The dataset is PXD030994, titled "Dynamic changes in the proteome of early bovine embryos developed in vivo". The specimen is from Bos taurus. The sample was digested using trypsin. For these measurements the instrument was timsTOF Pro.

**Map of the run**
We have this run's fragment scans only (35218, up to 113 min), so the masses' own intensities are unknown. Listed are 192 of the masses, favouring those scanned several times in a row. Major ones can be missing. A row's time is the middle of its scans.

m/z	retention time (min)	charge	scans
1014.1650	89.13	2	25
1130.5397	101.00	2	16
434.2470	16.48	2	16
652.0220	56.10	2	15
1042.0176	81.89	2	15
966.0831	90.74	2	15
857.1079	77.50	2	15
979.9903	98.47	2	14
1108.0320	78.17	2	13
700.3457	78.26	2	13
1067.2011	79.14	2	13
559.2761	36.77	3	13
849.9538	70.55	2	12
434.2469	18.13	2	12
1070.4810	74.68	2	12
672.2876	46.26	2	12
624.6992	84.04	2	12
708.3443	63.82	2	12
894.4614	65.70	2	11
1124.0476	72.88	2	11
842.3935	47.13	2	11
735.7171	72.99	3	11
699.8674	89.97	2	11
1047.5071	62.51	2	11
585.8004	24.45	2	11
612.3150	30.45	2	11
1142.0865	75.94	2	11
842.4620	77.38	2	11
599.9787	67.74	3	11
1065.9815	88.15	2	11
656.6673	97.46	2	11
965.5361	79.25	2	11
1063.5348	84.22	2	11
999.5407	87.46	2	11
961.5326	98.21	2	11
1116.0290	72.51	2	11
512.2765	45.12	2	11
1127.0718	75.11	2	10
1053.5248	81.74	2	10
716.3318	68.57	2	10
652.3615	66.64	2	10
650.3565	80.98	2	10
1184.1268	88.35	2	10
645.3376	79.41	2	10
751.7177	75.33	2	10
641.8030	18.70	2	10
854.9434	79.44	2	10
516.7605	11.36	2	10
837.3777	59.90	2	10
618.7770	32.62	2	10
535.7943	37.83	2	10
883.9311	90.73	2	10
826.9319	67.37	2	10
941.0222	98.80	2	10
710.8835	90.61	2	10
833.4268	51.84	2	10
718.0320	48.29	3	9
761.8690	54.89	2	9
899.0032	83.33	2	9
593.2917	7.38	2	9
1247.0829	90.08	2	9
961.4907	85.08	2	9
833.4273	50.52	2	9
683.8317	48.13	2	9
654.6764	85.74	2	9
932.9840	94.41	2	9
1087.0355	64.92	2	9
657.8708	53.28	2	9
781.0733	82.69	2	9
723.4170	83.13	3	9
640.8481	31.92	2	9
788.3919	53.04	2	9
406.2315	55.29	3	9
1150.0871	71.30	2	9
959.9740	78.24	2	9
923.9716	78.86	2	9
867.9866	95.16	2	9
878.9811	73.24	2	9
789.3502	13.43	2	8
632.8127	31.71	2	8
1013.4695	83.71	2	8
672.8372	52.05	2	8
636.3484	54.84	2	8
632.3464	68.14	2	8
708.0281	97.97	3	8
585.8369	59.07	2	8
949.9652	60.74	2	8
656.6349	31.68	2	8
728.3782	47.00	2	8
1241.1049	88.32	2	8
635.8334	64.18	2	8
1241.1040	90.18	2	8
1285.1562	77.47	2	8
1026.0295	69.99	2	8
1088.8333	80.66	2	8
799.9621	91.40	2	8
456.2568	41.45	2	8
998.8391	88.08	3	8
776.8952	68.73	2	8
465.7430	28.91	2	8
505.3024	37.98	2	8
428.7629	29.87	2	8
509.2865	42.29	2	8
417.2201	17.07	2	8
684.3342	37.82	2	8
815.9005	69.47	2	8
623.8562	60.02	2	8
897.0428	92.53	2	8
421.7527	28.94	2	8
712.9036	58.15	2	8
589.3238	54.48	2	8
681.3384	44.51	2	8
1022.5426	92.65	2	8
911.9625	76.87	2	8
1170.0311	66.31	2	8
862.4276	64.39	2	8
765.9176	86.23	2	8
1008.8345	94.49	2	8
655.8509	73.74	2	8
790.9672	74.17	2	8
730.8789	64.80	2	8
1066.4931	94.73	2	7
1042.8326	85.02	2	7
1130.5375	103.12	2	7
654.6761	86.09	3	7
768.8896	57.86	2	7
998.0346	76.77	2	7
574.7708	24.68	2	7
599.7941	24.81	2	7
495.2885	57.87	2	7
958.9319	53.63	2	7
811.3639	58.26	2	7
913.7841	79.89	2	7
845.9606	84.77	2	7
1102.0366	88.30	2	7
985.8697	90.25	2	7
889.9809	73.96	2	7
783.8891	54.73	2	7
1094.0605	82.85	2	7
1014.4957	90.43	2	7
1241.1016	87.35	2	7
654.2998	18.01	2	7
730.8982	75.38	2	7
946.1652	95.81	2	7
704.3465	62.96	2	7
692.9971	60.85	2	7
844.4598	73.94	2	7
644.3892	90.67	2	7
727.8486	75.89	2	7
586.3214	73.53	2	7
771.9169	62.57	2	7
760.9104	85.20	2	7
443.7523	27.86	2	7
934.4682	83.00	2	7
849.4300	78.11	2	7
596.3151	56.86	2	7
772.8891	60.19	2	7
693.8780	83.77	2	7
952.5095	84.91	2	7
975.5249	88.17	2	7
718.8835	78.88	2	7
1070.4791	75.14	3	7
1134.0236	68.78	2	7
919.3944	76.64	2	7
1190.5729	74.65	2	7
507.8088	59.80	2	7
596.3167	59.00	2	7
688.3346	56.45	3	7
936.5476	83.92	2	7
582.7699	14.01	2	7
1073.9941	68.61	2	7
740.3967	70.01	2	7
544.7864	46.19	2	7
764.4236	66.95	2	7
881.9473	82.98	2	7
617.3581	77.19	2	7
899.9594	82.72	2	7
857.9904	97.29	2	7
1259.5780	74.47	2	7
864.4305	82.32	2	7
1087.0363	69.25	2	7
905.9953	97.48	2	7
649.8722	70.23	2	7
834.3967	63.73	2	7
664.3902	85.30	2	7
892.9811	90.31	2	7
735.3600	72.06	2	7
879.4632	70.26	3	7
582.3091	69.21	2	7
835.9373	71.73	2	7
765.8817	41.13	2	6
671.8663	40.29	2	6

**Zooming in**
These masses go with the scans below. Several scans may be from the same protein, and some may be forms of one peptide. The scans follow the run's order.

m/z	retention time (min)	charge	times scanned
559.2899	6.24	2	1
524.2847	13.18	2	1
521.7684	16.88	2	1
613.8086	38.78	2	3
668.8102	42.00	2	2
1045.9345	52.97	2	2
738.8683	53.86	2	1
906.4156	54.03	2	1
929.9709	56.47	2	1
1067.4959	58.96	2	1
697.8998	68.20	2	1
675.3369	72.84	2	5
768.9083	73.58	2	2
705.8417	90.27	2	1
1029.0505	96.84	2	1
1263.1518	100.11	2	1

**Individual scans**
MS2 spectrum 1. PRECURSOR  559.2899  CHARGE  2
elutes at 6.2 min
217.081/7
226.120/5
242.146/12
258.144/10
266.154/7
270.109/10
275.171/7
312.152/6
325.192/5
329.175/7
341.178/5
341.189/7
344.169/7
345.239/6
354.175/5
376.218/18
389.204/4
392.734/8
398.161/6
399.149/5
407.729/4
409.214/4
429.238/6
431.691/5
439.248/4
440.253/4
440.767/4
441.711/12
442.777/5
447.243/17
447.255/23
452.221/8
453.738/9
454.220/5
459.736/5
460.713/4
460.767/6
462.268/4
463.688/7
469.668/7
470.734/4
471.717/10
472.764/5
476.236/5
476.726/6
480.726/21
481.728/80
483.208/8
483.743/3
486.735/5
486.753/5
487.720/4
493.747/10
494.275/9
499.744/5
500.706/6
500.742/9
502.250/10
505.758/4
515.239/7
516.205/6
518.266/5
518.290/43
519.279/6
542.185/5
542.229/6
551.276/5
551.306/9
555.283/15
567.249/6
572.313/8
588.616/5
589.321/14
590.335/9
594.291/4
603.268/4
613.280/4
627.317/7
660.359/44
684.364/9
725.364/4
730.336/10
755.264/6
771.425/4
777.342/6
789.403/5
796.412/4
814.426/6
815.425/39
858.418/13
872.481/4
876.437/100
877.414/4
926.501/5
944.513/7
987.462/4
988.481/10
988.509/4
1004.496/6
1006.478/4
Peak annotations: [(876.44, "y9+"), (660.36, "y7+"), (518.29, "y5+"), (447.26, "y4+"), (376.22, "y3+"), (589.32, "y6+"), (858.42, "y9-H2O+"), (242.15, "b2+"), (258.14, "y2-NH3+"), (493.75, "y10-H2O++"), (329.18, "b3+"), (275.17, "y2+"), (429.24, "y4-H2O+"), (312.15, "b3-NH3+"), (1004.50, "y10+"), (789.40, "y8+"), (987.46, "y10-NH3+")]
Best match: LQSEAAAATQK, probability 0.99

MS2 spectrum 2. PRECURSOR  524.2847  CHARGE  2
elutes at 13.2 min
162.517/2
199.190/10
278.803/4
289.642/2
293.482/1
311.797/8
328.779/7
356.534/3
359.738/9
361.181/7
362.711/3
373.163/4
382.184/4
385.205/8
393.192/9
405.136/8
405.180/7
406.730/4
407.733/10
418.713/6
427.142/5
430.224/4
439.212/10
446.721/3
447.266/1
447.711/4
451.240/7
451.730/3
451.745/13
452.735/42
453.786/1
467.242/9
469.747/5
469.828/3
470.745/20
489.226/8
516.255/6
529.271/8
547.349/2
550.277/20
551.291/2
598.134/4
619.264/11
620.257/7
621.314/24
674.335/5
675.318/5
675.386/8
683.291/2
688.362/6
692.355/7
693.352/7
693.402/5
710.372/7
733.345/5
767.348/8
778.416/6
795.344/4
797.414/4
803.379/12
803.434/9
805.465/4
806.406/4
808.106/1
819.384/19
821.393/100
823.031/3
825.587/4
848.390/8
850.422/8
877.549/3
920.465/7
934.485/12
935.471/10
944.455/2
Peak annotations: [(821.39, "y8+"), (621.31, "y6+"), (550.28, "y5+"), (803.38, "y8-H2O+"), (934.49, "y9+"), (385.21, "int. LEAA"), (692.36, "y7+"), (710.37, "b7-NH3+"), (675.32, "y7-NH3+"), (674.34, "y7-H2O+")]
Best match: LLEAATQSSK, probability 0.99

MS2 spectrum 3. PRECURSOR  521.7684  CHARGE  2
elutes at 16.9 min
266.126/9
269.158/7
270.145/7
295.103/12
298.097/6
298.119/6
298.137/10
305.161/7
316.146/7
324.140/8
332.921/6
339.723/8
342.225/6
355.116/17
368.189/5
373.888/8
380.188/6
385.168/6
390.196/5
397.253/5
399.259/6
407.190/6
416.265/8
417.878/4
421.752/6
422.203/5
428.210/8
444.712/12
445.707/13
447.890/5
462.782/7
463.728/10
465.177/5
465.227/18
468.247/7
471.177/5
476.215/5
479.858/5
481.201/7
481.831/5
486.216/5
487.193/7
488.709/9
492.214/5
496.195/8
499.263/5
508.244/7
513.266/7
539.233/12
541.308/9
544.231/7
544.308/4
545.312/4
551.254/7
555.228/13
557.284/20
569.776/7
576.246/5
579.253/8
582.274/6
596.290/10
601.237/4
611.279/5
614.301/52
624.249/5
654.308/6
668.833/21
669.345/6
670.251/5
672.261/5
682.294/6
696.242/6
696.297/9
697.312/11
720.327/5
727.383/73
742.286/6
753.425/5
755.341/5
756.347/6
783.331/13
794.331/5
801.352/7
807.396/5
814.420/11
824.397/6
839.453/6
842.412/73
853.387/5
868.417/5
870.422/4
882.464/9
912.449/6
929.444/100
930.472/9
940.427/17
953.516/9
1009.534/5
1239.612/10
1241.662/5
Peak annotations: [(929.44, "y8+"), (842.41, "y7+"), (727.38, "y6+"), (614.30, "y5+"), (557.28, "y4+"), (465.23, "y8++"), (355.12, "int. GC(cam)H"), (783.33, "b7+"), (298.14, "b3-H2O+"), (316.15, "b3+"), (468.25, "b5-H2O+"), (824.40, "y7-H2O+"), (397.25, "y3+"), (755.34, "a7+")]
Best match: LSDLGC(cam)HLK, probability 0.99

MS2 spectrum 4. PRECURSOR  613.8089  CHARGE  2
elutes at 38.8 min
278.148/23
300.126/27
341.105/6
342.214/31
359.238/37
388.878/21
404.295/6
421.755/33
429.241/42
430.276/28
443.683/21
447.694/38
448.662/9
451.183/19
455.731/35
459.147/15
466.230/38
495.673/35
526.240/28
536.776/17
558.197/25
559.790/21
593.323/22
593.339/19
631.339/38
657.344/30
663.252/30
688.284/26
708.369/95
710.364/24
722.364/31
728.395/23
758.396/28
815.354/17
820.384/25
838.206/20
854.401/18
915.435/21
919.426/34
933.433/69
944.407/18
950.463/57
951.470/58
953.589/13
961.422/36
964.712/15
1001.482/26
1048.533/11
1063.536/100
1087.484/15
Peak annotations: [(1063.54, "y9+"), (708.37, "y6+"), (933.43, "y8-NH3+"), (951.47, "y8+ 13C"), (950.46, "y8+"), (359.24, "y3+"), (342.21, "y3-NH3+"), (430.28, "y4+"), (593.34, "y5+")]
Best match: YLNQDYAALR, probability 0.99

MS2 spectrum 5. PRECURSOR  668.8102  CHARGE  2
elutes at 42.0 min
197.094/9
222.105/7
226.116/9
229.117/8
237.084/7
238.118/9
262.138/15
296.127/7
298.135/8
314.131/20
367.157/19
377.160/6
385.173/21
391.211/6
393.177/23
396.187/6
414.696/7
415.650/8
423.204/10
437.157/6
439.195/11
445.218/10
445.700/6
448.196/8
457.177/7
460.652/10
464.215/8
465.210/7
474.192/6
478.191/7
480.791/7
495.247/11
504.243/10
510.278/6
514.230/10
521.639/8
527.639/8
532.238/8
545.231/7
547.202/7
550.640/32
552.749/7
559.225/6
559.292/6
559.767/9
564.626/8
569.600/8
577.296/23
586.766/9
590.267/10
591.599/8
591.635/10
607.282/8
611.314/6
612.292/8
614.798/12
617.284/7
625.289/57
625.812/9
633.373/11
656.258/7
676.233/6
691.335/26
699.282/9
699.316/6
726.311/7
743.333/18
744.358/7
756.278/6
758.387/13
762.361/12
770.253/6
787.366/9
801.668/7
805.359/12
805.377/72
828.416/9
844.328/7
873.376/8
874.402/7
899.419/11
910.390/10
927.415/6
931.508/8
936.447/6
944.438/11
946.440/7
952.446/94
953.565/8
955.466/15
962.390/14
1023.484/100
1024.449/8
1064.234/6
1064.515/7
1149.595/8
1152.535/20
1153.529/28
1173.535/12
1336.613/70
Peak annotations: [(1023.48, "y9+"), (952.45, "y8+"), (805.38, "y7+"), (1336.61, "precursor+"), (625.29, "y11++"), (1153.53, "y10+ 13C"), (691.34, "y6+"), (577.30, "y5+"), (393.18, "y3+"), (385.17, "b4+"), (1152.54, "y10+"), (314.13, "b3+"), (367.16, "b4-H2O+"), (262.14, "y2+"), (944.44, "b9+"), (514.23, "b5-H2O+"), (504.24, "a5+"), (787.37, "y7-H2O+"), (298.14, "int. PEA"), (532.24, "b5+"), (464.22, "y4+"), (296.13, "b3-H2O+"), (927.42, "b9-NH3+"), (559.29, "y5-H2O+")]
Best match: SPEAFNNLAMDK, probability 0.99

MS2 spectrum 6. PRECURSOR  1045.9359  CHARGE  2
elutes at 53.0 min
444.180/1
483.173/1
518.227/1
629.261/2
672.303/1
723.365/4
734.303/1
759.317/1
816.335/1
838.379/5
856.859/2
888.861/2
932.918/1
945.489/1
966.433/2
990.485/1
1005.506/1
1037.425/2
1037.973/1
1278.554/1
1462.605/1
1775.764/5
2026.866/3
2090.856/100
Peak annotations: [(2090.86, "precursor+"), (1775.76, "y16+"), (838.38, "y7+"), (723.37, "y6+"), (629.26, "b5+"), (1037.43, "precursor-NH3++"), (966.43, "y9+"), (444.18, "b3+"), (1462.61, "y13+")]
Best match: WEQGQADYM(ox)GADSFDNIK, probability 0.90

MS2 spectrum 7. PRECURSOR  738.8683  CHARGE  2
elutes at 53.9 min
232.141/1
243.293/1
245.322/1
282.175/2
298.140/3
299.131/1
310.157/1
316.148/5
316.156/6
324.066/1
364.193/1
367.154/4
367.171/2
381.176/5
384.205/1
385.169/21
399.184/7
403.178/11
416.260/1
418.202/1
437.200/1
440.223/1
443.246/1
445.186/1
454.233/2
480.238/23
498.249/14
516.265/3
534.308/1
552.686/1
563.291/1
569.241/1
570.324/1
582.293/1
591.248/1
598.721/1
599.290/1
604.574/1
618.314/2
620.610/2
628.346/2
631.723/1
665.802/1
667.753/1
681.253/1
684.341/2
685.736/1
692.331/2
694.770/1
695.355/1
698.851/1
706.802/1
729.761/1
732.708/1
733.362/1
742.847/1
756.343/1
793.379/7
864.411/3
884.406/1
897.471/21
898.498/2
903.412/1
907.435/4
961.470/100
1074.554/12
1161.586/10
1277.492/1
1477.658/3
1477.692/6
Peak annotations: [(961.47, "y9+"), (385.17, "b4-H2O+"), (897.47, "y9-CH4SO+"), (498.25, "b5-H2O+"), (1074.55, "y10+"), (403.18, "b4+"), (1161.59, "y11+"), (793.38, "y7+"), (399.18, "int. PATE"), (316.15, "b3+"), (864.41, "y8+"), (516.27, "b5+"), (298.14, "b3-H2O+"), (684.34, "b7+"), (692.33, "y6+"), (416.26, "y4+"), (563.29, "y5+"), (232.14, "y2+")]
Best match: DTVSLPATEM(ox)ALGR, probability 0.99

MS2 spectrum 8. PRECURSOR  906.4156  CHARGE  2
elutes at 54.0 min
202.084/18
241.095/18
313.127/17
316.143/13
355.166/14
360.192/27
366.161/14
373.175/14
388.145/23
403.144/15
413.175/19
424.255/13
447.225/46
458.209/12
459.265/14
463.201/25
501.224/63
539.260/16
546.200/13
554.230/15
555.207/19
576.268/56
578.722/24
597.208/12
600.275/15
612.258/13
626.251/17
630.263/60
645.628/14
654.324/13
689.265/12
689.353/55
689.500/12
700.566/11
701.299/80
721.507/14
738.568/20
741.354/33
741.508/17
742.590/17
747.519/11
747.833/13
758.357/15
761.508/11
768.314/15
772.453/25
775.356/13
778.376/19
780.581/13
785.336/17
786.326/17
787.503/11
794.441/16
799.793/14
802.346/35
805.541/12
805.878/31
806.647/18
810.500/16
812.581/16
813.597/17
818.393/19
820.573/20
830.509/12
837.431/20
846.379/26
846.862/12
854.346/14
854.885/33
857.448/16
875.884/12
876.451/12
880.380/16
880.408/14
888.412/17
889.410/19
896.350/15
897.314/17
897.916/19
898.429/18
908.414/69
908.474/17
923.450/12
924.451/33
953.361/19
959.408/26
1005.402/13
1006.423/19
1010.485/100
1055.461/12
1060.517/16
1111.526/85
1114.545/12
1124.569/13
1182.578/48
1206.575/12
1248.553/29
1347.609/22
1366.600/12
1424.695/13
Peak annotations: [(1010.49, "y9+"), (1111.53, "y10+"), (701.30, "b7+"), (501.22, "b5+"), (630.26, "b6+"), (576.27, "y5+"), (689.35, "y6+"), (1182.58, "y11+"), (447.23, "y4+"), (802.35, "b8+"), (805.88, "y15++"), (360.19, "y3+"), (959.41, "b10-NH3+"), (388.15, "b4+"), (1347.61, "b13-H2O+"), (897.92, "precursor-NH3++"), (818.39, "y7-H2O+"), (202.08, "b2+"), (241.10, "b3-H2O+"), (785.34, "b8-NH3+"), (612.26, "b6-H2O+"), (1424.70, "y13+"), (923.45, "y8+")]
Best match: NSGELEATSSFLESGQR, probability 0.99

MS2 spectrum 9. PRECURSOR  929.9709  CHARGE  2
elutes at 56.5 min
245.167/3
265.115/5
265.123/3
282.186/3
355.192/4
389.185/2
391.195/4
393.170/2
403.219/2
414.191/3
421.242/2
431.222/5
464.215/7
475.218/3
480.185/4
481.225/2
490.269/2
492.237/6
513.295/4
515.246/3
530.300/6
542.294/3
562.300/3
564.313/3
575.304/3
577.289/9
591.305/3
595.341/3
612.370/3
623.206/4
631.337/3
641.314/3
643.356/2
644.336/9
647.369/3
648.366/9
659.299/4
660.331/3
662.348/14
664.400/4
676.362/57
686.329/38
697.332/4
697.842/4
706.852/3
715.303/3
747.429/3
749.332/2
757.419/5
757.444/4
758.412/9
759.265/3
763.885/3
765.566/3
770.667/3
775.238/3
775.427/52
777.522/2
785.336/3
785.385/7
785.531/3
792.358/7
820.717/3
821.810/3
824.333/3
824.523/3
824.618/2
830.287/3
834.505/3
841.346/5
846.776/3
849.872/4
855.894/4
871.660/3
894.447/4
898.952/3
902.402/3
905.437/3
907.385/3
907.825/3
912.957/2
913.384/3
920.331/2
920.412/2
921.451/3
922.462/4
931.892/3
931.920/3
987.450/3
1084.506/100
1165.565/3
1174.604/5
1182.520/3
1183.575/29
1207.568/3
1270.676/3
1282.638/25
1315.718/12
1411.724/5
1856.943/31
Peak annotations: [(1084.51, "y10+"), (676.36, "b6+"), (775.43, "b7+"), (686.33, "y6+"), (1183.58, "y11+"), (1282.64, "y12+"), (648.37, "a6+"), (577.29, "b5+"), (492.24, "int. TYQV"), (757.42, "b7-H2O+"), (265.12, "int. TY"), (431.22, "b4-H2O+"), (894.45, "y16++"), (391.20, "int. YQV"), (697.33, "y13-NH3++"), (355.19, "y3-H2O+"), (1165.57, "y11-H2O+"), (921.45, "precursor-NH3++"), (987.45, "y9+"), (747.43, "a7+"), (393.17, "int. TYQ")]
Best match: AITYQVVPSDVPSEEPK, probability 0.90

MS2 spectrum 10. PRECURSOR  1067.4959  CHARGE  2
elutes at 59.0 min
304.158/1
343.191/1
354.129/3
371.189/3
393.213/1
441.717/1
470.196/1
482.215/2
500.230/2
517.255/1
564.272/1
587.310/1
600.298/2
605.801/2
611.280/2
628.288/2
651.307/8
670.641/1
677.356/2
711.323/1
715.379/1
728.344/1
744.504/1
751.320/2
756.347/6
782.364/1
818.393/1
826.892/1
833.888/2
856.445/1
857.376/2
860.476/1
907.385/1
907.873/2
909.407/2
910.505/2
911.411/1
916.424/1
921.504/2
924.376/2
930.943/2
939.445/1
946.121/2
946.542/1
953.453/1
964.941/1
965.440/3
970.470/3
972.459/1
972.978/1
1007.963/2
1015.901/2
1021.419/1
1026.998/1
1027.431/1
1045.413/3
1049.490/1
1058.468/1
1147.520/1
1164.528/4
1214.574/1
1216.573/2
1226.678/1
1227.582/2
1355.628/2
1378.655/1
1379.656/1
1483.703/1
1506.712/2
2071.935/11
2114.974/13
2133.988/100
Peak annotations: [(2133.99, "precursor+"), (651.31, "y5+"), (756.35, "b6+"), (1164.53, "y9+"), (970.47, "b8+"), (628.29, "b5+"), (482.22, "b4-H2O+"), (500.23, "b4+"), (857.38, "b7+"), (1506.71, "y12+"), (1355.63, "b11+"), (1379.66, "y11+ 13C"), (953.45, "b8-NH3+"), (972.46, "y8-CH4SO+"), (304.16, "y2+"), (564.27, "y4+"), (1378.66, "y11+"), (587.31, "y5-CH4SO+"), (1483.70, "b12+")]
Best match: EQELQQTLQQEQSM(ox)LER, probability 0.98

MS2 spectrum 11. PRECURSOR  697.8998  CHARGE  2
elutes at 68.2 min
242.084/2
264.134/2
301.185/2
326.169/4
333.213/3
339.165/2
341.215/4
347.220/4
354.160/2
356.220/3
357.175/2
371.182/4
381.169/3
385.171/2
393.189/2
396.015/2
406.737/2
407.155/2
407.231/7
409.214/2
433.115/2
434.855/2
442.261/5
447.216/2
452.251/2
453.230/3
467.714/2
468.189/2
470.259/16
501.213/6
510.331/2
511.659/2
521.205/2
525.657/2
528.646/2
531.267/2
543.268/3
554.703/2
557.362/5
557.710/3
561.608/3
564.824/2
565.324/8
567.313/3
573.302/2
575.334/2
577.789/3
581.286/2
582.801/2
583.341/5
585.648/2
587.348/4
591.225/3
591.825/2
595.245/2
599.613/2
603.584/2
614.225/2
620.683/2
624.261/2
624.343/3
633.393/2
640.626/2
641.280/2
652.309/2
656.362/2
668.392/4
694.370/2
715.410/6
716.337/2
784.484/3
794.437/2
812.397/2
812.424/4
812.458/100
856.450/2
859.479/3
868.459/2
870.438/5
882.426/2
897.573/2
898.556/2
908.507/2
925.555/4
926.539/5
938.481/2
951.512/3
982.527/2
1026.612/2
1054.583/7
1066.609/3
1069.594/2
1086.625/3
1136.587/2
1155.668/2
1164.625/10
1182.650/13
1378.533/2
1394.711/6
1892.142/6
Peak annotations: [(812.46, "y7+"), (470.26, "b4+"), (1182.65, "y10+"), (1164.63, "y10-H2O+"), (565.32, "b5-H2O+"), (1054.58, "y9+"), (715.41, "y6+"), (583.34, "b5+"), (442.26, "a4+"), (925.56, "y8+"), (587.35, "y5+"), (341.22, "b3+"), (567.31, "int. PQLLD"), (453.23, "b4-NH3+"), (591.83, "y10++"), (452.25, "b4-H2O+"), (794.44, "y7-H2O+"), (406.74, "y7++"), (339.17, "int. VQE-H2O"), (908.51, "y8-NH3+"), (357.18, "int. VQE")]
Best match: IVQEIPQLLDAR, probability 0.99

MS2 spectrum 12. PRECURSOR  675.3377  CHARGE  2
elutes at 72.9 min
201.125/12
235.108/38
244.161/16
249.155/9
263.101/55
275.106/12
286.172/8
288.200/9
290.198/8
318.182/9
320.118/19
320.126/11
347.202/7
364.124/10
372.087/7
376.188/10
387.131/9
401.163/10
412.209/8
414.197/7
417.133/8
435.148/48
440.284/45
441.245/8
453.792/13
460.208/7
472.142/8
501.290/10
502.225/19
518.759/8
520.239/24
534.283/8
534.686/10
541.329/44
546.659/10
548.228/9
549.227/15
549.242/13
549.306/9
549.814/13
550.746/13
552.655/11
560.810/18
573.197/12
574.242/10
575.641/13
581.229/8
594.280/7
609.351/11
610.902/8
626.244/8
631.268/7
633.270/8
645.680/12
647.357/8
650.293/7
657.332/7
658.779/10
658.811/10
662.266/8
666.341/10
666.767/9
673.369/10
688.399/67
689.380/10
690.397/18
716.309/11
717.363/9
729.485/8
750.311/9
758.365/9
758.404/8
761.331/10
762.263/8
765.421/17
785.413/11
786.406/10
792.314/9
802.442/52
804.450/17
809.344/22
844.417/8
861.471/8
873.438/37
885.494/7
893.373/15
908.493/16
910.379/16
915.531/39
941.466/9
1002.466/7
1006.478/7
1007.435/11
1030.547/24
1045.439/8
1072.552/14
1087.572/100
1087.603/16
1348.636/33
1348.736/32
Peak annotations: [(1087.57, "y10+"), (688.40, "y6+"), (263.10, "b2+"), (802.44, "y7+"), (435.15, "b4+"), (440.28, "y4+"), (541.33, "y5+"), (915.53, "y8+"), (235.11, "a2+"), (1030.55, "y9+"), (520.24, "a5+"), (809.34, "b7+"), (910.38, "b8+"), (244.16, "y2+"), (893.37, "b8-NH3+"), (320.13, "b3+"), (785.41, "y7-NH3+"), (1007.44, "b9+"), (666.34, "precursor-H2O++"), (548.23, "b5+"), (792.31, "b7-NH3+"), (417.13, "b4-H2O+"), (662.27, "b6+")]
Best match: DFGDLNFTPVPK, probability 0.99

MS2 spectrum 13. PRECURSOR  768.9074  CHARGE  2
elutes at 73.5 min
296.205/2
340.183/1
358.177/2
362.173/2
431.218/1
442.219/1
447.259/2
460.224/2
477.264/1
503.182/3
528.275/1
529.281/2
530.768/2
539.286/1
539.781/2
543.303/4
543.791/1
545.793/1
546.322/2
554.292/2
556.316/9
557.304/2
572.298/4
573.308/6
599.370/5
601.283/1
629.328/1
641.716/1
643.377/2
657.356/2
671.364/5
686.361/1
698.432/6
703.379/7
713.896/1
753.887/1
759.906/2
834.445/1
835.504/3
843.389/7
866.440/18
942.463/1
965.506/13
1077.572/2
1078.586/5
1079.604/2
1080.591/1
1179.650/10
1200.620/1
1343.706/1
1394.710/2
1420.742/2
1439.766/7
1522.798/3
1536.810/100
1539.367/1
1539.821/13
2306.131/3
Peak annotations: [(1536.81, "precursor+"), (866.44, "y7+"), (965.51, "y8+"), (1179.65, "y10+"), (556.32, "y5+"), (703.38, "y6+"), (1439.77, "y12+"), (671.36, "b6+"), (1078.59, "y9+"), (572.30, "b5+"), (759.91, "precursor-H2O++"), (358.18, "b3+"), (554.29, "b5-H2O+"), (643.38, "a6+"), (477.26, "int. YTIV"), (539.29, "y5-NH3+"), (834.45, "b7+"), (686.36, "y6-NH3+")]
Best match: PPYTIVYFPVQGR, probability 0.99

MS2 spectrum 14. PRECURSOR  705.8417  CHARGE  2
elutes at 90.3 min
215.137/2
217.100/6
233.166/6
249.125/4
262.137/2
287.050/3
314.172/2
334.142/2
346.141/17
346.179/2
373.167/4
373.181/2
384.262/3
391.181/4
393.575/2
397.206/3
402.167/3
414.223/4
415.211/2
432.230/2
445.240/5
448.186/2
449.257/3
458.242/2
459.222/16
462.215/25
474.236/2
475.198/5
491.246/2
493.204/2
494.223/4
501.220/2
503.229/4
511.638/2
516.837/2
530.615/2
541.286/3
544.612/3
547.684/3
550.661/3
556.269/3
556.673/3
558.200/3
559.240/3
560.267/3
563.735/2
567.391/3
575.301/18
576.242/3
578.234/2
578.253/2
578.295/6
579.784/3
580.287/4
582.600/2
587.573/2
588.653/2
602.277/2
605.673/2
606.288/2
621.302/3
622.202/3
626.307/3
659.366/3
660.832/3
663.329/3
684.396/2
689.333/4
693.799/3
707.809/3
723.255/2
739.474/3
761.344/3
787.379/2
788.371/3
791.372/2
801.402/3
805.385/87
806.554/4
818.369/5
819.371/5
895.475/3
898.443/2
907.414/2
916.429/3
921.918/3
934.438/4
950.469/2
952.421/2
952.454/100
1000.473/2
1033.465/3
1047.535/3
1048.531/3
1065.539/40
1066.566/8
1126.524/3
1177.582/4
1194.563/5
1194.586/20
Peak annotations: [(952.45, "y8+"), (805.39, "y7+"), (1065.54, "y9+"), (462.22, "y4+"), (1194.59, "y10+"), (575.30, "y5+"), (346.14, "b3+"), (459.22, "b4+"), (217.10, "b2+"), (578.30, "a5+"), (819.37, "b7-H2O+ 13C"), (818.37, "b7-H2O+"), (934.44, "y8-H2O+"), (373.17, "y3-H2O+"), (391.18, "y3+"), (689.33, "b6-H2O+"), (1048.53, "y9-H2O+ 13C"), (1047.54, "y9-H2O+"), (788.37, "y7-NH3+"), (787.38, "y7-H2O+"), (491.25, "int. ELFT"), (606.29, "b5+"), (262.14, "y2+")]
Best match: CLELFTELAEDK, probability 0.99

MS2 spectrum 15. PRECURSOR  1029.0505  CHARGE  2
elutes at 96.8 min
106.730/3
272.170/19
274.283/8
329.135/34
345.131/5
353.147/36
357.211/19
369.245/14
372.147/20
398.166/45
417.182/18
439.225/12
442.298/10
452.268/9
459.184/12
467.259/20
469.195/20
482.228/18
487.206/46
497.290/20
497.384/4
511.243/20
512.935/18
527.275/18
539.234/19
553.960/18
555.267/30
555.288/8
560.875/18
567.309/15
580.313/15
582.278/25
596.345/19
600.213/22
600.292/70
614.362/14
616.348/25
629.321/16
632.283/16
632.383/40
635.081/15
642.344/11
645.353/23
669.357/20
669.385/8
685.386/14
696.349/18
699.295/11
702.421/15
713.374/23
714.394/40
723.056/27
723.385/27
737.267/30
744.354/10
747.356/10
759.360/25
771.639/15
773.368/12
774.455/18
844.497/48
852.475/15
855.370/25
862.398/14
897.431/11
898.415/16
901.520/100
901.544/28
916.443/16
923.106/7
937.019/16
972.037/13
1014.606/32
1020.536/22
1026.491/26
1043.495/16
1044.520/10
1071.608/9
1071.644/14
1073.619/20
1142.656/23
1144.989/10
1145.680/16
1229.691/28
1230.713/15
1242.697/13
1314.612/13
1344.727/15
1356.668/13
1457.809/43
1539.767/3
Peak annotations: [(901.52, "y9+"), (600.29, "b6+"), (844.50, "y8+"), (487.21, "b5+"), (398.17, "b4-H2O+"), (1457.81, "y15+"), (1014.61, "y10+"), (1229.69, "y13+"), (1026.49, "b11-NH3+"), (582.28, "b6-H2O+"), (713.37, "b7+"), (1142.66, "y12+"), (1020.54, "precursor-NH3++"), (469.20, "b5-H2O+"), (357.21, "int. TAAL"), (272.17, "y2+"), (696.35, "b7-NH3+"), (898.42, "b9-NH3+"), (1043.50, "b11+"), (1344.73, "y14+"), (702.42, "y6+"), (1071.64, "y11+"), (614.36, "y5-NH3+"), (369.25, "int. AALL"), (685.39, "y6-NH3+"), (897.43, "b9-H2O+"), (1539.77, "b17+")]
Best match: DQTAALLDSAGLGAAALFVPR, probability 0.99

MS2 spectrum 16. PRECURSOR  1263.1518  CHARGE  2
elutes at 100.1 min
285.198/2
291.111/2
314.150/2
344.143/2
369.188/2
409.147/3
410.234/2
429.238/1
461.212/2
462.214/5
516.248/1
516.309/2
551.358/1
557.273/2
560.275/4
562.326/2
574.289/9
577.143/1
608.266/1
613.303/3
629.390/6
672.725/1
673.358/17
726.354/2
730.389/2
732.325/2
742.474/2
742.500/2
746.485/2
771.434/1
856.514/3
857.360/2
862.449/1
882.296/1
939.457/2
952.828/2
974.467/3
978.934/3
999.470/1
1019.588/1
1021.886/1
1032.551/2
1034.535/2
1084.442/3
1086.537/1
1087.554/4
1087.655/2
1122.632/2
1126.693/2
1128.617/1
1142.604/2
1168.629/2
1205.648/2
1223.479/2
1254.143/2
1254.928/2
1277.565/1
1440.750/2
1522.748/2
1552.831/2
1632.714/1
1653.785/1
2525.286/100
Peak annotations: [(2525.29, "precursor+"), (673.36, "b7+"), (574.29, "b6+"), (629.39, "y5+"), (856.51, "y7+"), (461.21, "b5+"), (742.47, "y6+"), (314.15, "b4+"), (516.31, "y4+"), (1254.14, "precursor-H2O++"), (557.27, "b6-NH3+"), (1552.83, "y13+"), (1205.65, "y10+"), (730.39, "b8+"), (1086.54, "b11+"), (1019.59, "y8+")]
Best match: GGQAFIVGDQISFADYNLLDLLR, probability 0.99

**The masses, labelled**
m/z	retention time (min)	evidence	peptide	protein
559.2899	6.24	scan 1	LQSEAAAATQK	PLEC
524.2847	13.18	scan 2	LLEAATQSSK	PLEC
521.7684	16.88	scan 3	LSDLGC(cam)HLK	ARG2
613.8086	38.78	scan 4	YLNQDYAALR	CAPN2
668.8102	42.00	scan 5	SPEAFNNLAMDK	SLC34A2
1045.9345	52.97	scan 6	WEQGQADYM(ox)GADSFDNIK	GYG1
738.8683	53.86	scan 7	DTVSLPATEM(ox)ALGR	MAP4
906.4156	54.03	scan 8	NSGELEATSSFLESGQR	TERF2IP
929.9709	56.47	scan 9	AITYQVVPSDVPSEEPK	EIF2A
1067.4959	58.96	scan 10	EQELQQTLQQEQSM(ox)LER	PLEC
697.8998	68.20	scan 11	IVQEIPQLLDAR	NCEH1
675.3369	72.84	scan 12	DFGDLNFTPVPK	ARG2
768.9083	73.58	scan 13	PPYTIVYFPVQGR	GSTP1
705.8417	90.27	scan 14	CLELFTELAEDK	HSP90AA1
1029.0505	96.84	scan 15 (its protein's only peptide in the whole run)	DQTAALLDSAGLGAAALFVPR	IRGQ (rests on one peptide)
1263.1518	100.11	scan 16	GGQAFIVGDQISFADYNLLDLLR	GSTP1

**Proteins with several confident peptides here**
- Scans 1, 2 and 10: 3 peptides of Plectin (PLEC, A0A3Q1MRS3). These scans cover residues 1906-1916, 2229-2245 and 4628-4637 of its 4712 residues.
- Scans 3 and 12: 2 peptides of Arginase-2, mitochondrial (ARG2, Q58DL1). These scans cover residues 58-78 of its 354 residues.
- Scans 13 and 16: 2 peptides of Glutathione S-transferase P (GSTP1, P28801). These scans cover residues 2-14 and 139-161 of its 210 residues.